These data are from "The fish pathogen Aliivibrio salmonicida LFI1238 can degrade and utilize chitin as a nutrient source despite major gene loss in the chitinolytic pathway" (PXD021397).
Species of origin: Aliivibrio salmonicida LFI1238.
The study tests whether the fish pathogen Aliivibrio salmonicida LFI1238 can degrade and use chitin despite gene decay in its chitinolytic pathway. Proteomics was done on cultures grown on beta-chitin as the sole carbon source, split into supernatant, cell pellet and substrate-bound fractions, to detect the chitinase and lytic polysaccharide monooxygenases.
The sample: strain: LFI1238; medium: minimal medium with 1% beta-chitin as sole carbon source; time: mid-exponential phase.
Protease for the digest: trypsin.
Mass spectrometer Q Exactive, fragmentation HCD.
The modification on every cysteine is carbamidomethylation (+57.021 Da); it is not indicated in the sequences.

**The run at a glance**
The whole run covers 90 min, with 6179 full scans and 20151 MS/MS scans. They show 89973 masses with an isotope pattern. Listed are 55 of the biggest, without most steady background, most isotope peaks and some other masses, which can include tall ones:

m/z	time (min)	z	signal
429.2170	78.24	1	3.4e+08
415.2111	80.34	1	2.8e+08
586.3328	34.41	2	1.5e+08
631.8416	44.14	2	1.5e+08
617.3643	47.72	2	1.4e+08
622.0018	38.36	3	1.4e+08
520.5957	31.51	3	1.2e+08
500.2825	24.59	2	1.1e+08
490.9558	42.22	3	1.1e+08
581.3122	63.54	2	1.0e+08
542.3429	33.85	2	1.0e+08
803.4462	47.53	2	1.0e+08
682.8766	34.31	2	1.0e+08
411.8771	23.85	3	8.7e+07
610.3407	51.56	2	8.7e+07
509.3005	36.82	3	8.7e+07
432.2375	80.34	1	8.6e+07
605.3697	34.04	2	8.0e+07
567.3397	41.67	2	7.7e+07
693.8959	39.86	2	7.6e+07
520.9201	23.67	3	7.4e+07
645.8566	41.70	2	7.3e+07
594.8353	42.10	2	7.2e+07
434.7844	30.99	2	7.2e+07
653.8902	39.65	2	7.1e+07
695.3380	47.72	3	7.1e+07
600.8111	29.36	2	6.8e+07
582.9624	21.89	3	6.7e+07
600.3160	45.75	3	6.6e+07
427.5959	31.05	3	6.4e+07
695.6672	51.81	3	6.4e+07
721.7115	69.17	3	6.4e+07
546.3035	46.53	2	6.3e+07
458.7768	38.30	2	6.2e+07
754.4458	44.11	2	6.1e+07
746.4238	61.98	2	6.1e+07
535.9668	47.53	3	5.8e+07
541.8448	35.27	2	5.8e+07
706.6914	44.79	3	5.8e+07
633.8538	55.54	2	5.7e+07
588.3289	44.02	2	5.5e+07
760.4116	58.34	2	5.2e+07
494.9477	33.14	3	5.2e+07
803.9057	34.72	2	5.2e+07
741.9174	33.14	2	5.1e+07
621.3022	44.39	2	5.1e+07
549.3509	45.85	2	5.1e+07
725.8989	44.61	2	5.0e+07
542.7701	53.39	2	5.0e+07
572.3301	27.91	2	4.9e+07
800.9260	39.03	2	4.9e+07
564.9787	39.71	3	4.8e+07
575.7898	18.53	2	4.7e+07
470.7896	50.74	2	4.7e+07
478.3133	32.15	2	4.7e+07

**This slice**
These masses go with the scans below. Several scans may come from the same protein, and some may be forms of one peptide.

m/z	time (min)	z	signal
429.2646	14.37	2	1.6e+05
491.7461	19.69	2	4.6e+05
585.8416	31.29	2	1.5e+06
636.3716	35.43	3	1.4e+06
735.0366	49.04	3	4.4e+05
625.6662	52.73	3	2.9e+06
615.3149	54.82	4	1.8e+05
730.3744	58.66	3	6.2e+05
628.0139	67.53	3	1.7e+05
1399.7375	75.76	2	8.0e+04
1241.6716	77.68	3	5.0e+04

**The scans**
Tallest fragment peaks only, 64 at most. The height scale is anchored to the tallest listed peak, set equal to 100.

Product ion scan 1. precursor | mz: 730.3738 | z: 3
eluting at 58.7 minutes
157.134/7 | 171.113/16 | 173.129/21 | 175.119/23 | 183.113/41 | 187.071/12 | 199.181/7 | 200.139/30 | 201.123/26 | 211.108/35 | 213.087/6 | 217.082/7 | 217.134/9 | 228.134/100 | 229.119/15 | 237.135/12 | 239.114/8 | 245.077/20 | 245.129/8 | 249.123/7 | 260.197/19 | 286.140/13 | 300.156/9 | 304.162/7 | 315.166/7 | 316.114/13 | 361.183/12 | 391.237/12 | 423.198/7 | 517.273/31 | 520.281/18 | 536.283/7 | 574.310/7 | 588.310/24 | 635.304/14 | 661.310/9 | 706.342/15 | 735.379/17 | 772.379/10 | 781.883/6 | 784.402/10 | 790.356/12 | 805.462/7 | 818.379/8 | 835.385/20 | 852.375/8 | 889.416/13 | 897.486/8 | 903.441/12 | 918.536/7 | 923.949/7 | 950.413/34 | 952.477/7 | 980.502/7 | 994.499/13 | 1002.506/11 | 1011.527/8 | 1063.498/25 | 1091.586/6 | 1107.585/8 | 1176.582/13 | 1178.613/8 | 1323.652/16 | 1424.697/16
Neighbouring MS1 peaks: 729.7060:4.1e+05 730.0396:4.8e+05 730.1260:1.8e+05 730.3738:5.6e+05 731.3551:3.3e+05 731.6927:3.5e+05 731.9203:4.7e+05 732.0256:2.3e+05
Labelled peaks: y2 +LK 260.197, y3 +M 391.237, y4 +E 520.281, y5 +D 635.304, y6 +A 706.342, y7 +E 835.385, y8 +D 950.413, y9 +L 1063.498, y10 +I 1176.582, y11 +F 1323.652, y12 +T 1424.697, y16++ 923.949, b2 +LN 228.134, b9 1011.527, y13-H2O++ 772.379, b2-NH3 211.108, b9-NH3 994.499, b10-NH3 1107.585, a2 200.139, internal LG 171.113, internal GE 187.071, internal EV-CO 201.123, internal DE-CO 217.082, internal EV 229.119, internal VH 237.135, internal HT 239.114, internal DE 245.077, internal TF 249.123, internal GEV 286.140, internal LGE 300.156, internal DEA 316.114, internal GEVH 423.198
What it could be:
1. LNLGEVHTFILDEADEMLK with an M+2 precursor	0.99
Source protein: ATP-dependent RNA helicase DeaD (deaD, B6ER63)

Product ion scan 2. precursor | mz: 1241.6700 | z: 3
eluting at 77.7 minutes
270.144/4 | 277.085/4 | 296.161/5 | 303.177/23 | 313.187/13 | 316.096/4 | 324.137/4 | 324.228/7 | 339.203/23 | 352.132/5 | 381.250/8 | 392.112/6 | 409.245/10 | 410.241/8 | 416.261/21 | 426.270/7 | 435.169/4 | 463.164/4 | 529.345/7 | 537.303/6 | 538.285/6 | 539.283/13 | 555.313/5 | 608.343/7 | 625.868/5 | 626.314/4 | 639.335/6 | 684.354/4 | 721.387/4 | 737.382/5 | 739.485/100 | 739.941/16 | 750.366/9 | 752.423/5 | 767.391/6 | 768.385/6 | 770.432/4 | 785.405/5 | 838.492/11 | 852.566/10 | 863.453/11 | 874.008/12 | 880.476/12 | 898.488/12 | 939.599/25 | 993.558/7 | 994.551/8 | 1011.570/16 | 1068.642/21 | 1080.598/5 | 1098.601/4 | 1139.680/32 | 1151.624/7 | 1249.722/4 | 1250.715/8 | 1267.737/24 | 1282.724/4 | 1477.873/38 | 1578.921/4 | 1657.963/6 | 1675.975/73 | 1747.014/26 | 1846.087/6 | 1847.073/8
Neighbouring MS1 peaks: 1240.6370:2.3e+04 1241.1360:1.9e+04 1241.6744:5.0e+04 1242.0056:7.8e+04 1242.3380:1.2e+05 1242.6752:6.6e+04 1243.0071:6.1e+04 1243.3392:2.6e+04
Labelled peaks: y3 +AGR 303.177, y4 +L 416.261, y5 +L 529.345, y7 +PL 739.485, y8 +I 852.566, y9 +S 939.599, y10 +E 1068.642, y11 +A 1139.680, y12 +Q 1267.737, y14 +PI 1477.873, y15 +T 1578.921, y16 +P 1675.975, y16++ 838.492, y17 +A 1747.014, y17++ 874.008, y18 +V 1846.087, b3 +QLA 313.187, b4 +L 426.270, b5 +E 555.313, b6 +E 684.354, b7 +T 785.405, b8 +L 898.488, b9 +L 1011.570, b10 +S 1098.601, b12 +AL 1282.724, y12-H2O 1249.722, y12-NH3 1250.715, y16-H2O 1657.963, b3-NH3 296.161, b4-NH3 409.245, b5-H2O 537.303, b5-NH3 538.285, b7-H2O 767.391, b8-H2O 880.476, b9-H2O 993.558, b9-NH3 994.551, b10-H2O 1080.598, b11-H2O 1151.624, internal APT 270.144, internal EM[+15.9949] 277.085, internal IPL 324.228, internal PIQ 339.203, internal M[+15.9949]GF 352.132, internal DEM[+15.9949] 392.112, internal PIQA 410.241, internal PIQAE 539.283, internal PTPIQA 608.343, internal PIQAES 626.314
What it could be:
1. QLALEETLLSALDEM[+15.9949]GFVAPTPIQAESIPLLLAGR	0.99
Source protein: ATP-dependent RNA helicase DeaD (deaD, B6ER63)

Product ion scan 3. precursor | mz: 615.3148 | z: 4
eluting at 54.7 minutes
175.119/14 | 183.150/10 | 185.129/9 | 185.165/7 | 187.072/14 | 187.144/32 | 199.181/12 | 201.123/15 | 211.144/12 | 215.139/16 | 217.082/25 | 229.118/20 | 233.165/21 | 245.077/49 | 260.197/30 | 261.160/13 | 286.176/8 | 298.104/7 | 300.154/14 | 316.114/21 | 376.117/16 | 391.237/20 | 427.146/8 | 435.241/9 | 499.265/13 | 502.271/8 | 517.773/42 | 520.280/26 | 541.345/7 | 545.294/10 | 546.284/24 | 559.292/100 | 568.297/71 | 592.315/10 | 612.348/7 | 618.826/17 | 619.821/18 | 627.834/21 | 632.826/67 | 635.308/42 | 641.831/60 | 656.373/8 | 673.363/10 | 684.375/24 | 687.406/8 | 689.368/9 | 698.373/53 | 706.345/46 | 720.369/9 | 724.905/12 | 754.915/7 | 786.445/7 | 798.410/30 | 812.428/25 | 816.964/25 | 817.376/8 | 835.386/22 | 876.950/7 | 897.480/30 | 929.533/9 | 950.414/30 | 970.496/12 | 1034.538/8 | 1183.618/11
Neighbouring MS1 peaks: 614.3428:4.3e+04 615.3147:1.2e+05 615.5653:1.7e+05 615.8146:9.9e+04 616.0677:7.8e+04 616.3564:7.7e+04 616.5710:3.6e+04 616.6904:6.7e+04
Labelled peaks: y2 +LK 260.197, y3 +M 391.237, y4 +E 520.280, y5 +D 635.308, y6 +A 706.345, y7 +E 835.386, y8 +D 950.414, b4 499.265, b5 +L 612.348, b7 +GE 798.410, b8 +V 897.480, b9 +H 1034.538, b9++ 517.773, b10++ +T 568.297, b11++ +F 641.831, b12++ +I 698.373, b13++ +L 754.915, b14++ +D 812.428, b15++ +E 876.950, y4-H2O 502.271, y7-H2O 817.376, b10-H2O++ 559.292, b11-H2O++ 632.826, b12-H2O++ 689.368, internal GE 187.072, internal EV-CO 201.123, internal DE-CO 217.082, internal EV 229.118, internal FI-CO 233.165, internal DE 245.077, internal FI 261.160, internal DEA-H2O 298.104, internal LGE 300.154, internal DEA 316.114, internal DEM 376.117
What it could be:
1. DRLNLGEVHTFILDEADEMLK	0.99
Source protein: ATP-dependent RNA helicase DeaD (deaD, B6ER63)

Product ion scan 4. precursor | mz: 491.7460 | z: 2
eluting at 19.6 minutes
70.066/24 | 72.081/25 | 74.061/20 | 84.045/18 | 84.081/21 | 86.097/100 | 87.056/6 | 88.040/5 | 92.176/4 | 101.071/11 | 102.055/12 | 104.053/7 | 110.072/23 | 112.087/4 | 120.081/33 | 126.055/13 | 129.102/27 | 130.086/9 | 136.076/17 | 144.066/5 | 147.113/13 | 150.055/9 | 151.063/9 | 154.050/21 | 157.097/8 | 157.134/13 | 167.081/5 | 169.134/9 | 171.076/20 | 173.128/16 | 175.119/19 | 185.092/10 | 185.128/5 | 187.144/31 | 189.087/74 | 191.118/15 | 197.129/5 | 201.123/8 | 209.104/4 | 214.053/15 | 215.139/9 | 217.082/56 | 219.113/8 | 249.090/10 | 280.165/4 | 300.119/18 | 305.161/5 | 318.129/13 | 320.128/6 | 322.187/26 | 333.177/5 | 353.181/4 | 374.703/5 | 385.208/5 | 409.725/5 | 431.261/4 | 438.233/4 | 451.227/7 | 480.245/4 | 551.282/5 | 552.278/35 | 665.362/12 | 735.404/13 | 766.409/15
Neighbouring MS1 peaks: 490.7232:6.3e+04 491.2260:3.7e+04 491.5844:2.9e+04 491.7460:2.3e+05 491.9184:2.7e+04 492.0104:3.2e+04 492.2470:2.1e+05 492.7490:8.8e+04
Labelled peaks: y1 +R 175.119, y2 +F 322.187, y3 +E 451.227, y4 +T 552.278, y5 +I 665.362, y6 +T 766.409, b2 +SE 217.082, b3 +T 318.129, y2-NH3 305.161, y6-H2O++ 374.703, b3-H2O 300.119, a2 189.087, internal TI-CO 187.144, internal TI-H2O 197.129, internal TI 215.139, imm. T 74.061, imm. E-H2O 84.045, imm. L/I 86.097, imm. E 102.055, imm. R-NH3 112.087, imm. F 120.081
What it could be:
1. SETITEFR	0.99
Source protein: ATP-dependent RNA helicase DeaD (deaD, B6ER63)

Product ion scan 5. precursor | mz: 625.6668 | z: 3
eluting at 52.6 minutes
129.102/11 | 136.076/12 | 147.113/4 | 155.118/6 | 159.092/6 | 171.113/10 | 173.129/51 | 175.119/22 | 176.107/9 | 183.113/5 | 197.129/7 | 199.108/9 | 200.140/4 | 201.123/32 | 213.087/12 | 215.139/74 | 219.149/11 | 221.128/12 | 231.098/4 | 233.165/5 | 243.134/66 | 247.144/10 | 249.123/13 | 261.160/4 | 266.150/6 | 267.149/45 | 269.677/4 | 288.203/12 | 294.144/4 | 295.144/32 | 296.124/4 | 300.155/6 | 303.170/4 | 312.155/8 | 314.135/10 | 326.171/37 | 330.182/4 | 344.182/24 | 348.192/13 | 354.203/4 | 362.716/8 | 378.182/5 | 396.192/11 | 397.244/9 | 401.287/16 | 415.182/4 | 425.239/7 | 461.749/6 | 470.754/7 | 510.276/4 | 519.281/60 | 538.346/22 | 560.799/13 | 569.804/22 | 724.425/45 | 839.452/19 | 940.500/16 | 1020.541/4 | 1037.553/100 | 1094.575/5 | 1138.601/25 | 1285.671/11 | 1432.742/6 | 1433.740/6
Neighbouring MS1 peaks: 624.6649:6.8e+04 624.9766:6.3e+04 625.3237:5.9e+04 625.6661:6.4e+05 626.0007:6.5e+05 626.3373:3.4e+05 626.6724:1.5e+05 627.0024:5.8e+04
Labelled peaks: y1 +R 175.119, y2 +L 288.203, y3 +L 401.287, y4 +H 538.346, y4++ 269.677, y5 +W 724.425, y5++ 362.716, y6 +D 839.452, y7 +T 940.500, y7++ 470.754, y8 +P 1037.553, y8++ 519.281, y9 +T 1138.601, y9++ 569.804, y10 +F 1285.671, y11 +F 1432.742, b2 +LE 243.134, b3 +T 344.182, y5-NH3++ 354.203, y7-H2O++ 461.749, y8-H2O++ 510.276, y9-H2O++ 560.799, b3-H2O 326.171, b4-H2O 425.239, a2 215.139, internal TP-CO 171.113, internal TV-CO 173.129, internal TV-H2O 183.113, internal TP 199.108, internal TV 201.123, internal ET-H2O 213.087, internal VF-CO 219.149, internal FT-CO 221.128, internal ET 231.098, internal VF 247.144, internal FT 249.123, internal FF-CO 267.149, internal FF 295.144, internal PTD-H2O 296.124, internal TPT 300.155, internal PTD 314.135, internal TVF-H2O 330.182, internal TVF 348.192, internal FFT-H2O 378.182, internal FFT 396.192, internal TPTD 415.182, imm. W 159.092, y11 M+1 1433.740
What it could be:
1. LETVFFTPTDWHLLR	0.99
Source protein: Universal stress protein E (uspE, B6ELT9)

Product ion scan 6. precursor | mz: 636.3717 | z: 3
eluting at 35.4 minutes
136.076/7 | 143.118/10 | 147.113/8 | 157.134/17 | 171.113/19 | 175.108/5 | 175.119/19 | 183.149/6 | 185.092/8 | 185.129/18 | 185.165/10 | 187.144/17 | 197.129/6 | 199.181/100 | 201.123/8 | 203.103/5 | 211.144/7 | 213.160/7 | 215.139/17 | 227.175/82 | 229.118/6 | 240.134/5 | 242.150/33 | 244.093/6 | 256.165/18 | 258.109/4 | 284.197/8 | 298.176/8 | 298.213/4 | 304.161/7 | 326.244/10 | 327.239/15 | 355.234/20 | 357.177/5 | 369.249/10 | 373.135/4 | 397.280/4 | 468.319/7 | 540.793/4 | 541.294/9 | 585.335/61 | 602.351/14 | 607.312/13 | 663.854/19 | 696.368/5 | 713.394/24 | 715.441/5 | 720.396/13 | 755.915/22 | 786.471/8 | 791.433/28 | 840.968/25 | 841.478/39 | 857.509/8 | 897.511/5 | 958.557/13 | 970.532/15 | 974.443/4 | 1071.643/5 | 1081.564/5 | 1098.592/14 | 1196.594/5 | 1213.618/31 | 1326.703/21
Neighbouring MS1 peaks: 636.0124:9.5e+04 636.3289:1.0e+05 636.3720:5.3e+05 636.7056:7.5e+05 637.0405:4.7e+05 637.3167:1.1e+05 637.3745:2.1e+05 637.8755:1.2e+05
Labelled peaks: y1 +R 175.119, y2 +E 304.161, y5 +PAL 585.335, y6 +Q 713.394, y8 +EK 970.532, y9 +Q 1098.592, y10 +D 1213.618, y10++ 607.312, y11 +I 1326.703, y11++ 663.854, y12++ +I 720.396, y13++ +A 755.915, y14++ +A 791.433, y15++ +V 840.968, y16++ +L 897.511, b2 +IL 227.175, b3 +V 326.244, b4 +A 397.280, b5 +A 468.319, y6-NH3 696.368, y9-NH3 1081.564, y9-H2O++ 540.793, y10-NH3 1196.594, a2 199.181, internal VA-CO 143.118, internal AI-CO 157.134, internal VA 171.113, internal AI 185.129, internal LV-CO 185.165, internal ID-CO 201.123, internal LV 213.160, internal ID 229.118, internal VAA 242.150, internal DQ 244.093, internal AAI 256.165, internal QE 258.109, internal LVA 284.197, internal AII 298.213, internal LVAA 355.234, internal IDQ 357.177, internal AAII 369.249, internal DQE 373.135
What it could be:
1. ILVAAIIDQEKQPALER	0.99
Source protein: Universal stress protein E (uspE, B6ELT9)

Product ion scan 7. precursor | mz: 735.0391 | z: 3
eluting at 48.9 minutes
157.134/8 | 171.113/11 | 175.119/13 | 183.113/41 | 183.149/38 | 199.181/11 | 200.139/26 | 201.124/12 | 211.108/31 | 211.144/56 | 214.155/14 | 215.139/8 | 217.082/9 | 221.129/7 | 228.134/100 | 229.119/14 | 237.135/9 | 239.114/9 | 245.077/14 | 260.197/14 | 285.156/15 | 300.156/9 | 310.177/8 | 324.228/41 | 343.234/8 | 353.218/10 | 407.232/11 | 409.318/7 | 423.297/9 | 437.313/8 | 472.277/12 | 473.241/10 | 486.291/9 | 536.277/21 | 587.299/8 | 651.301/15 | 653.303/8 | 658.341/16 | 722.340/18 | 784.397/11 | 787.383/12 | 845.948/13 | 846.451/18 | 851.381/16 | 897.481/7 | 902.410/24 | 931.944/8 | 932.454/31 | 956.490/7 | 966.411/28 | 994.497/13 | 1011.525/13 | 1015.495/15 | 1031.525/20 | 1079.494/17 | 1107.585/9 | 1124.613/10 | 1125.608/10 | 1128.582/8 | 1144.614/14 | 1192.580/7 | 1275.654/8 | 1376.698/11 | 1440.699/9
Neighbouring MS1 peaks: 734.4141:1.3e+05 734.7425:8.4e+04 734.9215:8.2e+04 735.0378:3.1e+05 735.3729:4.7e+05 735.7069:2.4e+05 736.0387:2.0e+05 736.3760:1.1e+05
Labelled peaks: y2 +LK 260.197, y3 +M[+15.9949] 407.232, y4 +E 536.277, y5 +D 651.301, y6 +A 722.340, y7 +E 851.381, y8 +D 966.411, y9 +L 1079.494, y10 +I 1192.580, y12 +TF 1440.699, y16++ 931.944, b2 +LN 228.134, b9 1011.525, b10 +I 1124.613, y3-CH4SO 343.234, y4-CH4SO 472.277, y6-CH4SO 658.341, y7-CH4SO 787.383, y8-CH4SO 902.410, y9-CH4SO 1015.495, y10-CH4SO 1128.582, y11-CH4SO 1275.654, y12-CH4SO 1376.698, b2-NH3 211.108, b8-H2O 846.451, b9-NH3 994.497, b10-NH3 1107.585, a2 200.139, internal NLG 285.156, internal LGE 300.156, b10 M+1 1125.608
What it could be:
1. LNLGEVHTFILDEADEM[+15.9949]LK	0.99
Source protein: ATP-dependent RNA helicase DeaD (deaD, B6ER63)

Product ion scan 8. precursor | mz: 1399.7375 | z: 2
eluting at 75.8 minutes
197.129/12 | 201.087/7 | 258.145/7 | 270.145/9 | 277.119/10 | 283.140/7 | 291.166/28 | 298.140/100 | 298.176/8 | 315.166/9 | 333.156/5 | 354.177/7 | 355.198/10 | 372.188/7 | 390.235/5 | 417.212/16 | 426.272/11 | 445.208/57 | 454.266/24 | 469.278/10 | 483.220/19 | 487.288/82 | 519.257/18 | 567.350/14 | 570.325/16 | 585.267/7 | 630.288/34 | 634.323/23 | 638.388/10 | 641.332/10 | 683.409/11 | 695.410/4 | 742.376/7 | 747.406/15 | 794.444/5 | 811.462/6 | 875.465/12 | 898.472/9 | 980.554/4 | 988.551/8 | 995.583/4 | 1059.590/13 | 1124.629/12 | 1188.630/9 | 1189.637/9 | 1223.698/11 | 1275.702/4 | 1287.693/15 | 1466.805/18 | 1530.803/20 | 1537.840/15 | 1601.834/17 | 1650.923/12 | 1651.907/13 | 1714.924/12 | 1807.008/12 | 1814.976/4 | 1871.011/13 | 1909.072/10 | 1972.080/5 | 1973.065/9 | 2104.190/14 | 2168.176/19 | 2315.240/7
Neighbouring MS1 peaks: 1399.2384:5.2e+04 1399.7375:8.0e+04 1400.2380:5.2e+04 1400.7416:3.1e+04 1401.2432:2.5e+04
Labelled peaks: none
What it could be: none found

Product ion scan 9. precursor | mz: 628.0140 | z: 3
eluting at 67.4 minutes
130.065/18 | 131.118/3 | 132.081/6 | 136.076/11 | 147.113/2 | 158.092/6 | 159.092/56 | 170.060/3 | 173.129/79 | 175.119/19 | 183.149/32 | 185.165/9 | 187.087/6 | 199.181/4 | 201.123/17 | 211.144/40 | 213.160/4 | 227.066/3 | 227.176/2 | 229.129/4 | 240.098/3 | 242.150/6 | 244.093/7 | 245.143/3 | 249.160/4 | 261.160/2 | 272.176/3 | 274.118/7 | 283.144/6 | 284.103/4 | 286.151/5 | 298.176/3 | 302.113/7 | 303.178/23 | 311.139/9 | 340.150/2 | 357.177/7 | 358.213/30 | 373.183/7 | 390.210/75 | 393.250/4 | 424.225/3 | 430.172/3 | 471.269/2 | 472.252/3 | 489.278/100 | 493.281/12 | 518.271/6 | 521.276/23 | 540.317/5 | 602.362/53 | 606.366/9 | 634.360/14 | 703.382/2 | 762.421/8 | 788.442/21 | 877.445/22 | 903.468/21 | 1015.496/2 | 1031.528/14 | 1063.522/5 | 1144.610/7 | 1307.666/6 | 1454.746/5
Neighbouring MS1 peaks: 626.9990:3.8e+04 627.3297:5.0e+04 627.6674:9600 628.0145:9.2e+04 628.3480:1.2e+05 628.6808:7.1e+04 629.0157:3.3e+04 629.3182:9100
Labelled peaks: none
What it could be: unassigned

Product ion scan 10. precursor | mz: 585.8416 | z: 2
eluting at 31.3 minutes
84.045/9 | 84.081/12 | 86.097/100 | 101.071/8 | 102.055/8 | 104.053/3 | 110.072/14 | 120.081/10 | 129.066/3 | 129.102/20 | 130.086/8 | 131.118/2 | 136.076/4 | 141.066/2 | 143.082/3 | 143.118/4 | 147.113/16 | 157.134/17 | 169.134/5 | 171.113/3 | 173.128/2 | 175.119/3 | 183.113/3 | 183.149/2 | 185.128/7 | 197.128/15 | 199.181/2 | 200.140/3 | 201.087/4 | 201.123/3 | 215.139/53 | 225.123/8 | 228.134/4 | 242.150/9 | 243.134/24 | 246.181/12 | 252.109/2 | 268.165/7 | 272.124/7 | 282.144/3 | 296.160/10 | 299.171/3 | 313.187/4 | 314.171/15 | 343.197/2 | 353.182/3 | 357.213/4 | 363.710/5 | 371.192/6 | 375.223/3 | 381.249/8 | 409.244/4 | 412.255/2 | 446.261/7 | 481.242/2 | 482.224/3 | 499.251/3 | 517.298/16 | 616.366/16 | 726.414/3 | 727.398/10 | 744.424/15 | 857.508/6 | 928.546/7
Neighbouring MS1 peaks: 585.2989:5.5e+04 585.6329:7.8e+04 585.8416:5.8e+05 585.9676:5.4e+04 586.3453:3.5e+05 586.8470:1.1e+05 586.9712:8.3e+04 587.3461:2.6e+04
Labelled peaks: y1 +K 147.113, y2 +V 246.181, y3 +E 375.223, y4 +A 446.261, y5 +A 517.298, y6 +V 616.366, y7 +Q 744.424, y8 +I 857.508, y9 +A 928.546, b2 +EL 243.134, b3 +A 314.171, y1-H2O 129.102, y1-NH3 130.086, y3-H2O 357.213, y7-H2O 726.414, y7-NH3 727.398, y7-H2O++ 363.710, b2-H2O 225.123, b3-H2O 296.160, b4-H2O 409.244, a1 102.055, a2 215.139, internal AA 143.082, internal VA-CO 143.118, internal LA-CO 157.134, internal VA 171.113, internal LA 185.128, internal QV-CO 200.140, internal AE 201.087, internal QV 228.134, internal IQ 242.150, internal AAE 272.124, internal QVA 299.171, internal AIQ 313.187, internal VAAE 371.192, internal AIQV 412.255, imm. E-H2O 84.045, imm. K-NH3 84.081, imm. L/I 86.097, imm. Q 101.071
What it could be:
1. ELAIQVAAEVK	0.99
Source protein: ATP-dependent RNA helicase DeaD (deaD, B6ER63)

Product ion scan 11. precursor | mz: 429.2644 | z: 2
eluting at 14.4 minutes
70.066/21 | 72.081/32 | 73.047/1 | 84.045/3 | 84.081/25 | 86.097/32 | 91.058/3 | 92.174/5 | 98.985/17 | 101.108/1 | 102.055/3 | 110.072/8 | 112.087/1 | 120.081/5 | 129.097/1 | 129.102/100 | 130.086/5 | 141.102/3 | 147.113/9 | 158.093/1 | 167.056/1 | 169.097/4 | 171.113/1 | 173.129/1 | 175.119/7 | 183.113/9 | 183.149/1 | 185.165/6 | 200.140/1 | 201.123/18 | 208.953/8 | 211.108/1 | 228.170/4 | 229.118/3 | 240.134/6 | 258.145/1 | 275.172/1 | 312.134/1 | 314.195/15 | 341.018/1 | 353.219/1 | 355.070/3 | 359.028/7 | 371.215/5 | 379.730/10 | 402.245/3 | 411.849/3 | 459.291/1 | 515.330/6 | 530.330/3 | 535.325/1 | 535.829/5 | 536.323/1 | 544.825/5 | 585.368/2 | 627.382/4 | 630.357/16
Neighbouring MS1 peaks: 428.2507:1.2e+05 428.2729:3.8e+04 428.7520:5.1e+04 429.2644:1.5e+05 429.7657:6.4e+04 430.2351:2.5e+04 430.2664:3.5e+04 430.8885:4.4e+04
Labelled peaks: y1 +R 175.119, y3 +LN 402.245, y4 +L 515.330, y5 +D 630.357, y6++ +K 379.730, b2 +VK 228.170, y1-NH3 158.093, y6-NH3++ 371.215, imm. V 72.081, imm. K-NH3 84.081, imm. L/I 86.097, imm. K 101.108, imm. R-NH3 112.087
What it could be:
1. VKDLLNR	0.98
Source protein: ATP-dependent RNA helicase DeaD (deaD, B6ER63)

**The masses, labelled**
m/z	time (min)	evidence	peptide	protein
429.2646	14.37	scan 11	VKDLLNR	deaD
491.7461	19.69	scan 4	SETITEFR	deaD
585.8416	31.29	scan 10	ELAIQVAAEVK	deaD
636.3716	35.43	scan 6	ILVAAIIDQEKQPALER	uspE
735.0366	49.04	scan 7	LNLGEVHTFILDEADEM[+15.9949]LK	deaD
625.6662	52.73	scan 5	LETVFFTPTDWHLLR	uspE
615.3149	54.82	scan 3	DRLNLGEVHTFILDEADEMLK	deaD
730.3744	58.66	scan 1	LNLGEVHTFILDEADEMLK with an M+2 precursor	deaD
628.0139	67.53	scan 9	unassigned	-
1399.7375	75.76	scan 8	unassigned	-
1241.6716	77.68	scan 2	QLALEETLLSALDEM[+15.9949]GFVAPTPIQAESIPLLLAGR	deaD

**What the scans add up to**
- Scans 1, 2, 3, 4, 7, 10 and 11: 6 peptides of ATP-dependent RNA helicase DeaD (deaD, B6ER63). These scans cover residues 2-44, 85-95 and 136-163 of its 641 residues.
- Scans 5 and 6: 2 peptides of Universal stress protein E (uspE, B6ELT9). These scans cover residues 7-23 and 125-139 of its 314 residues.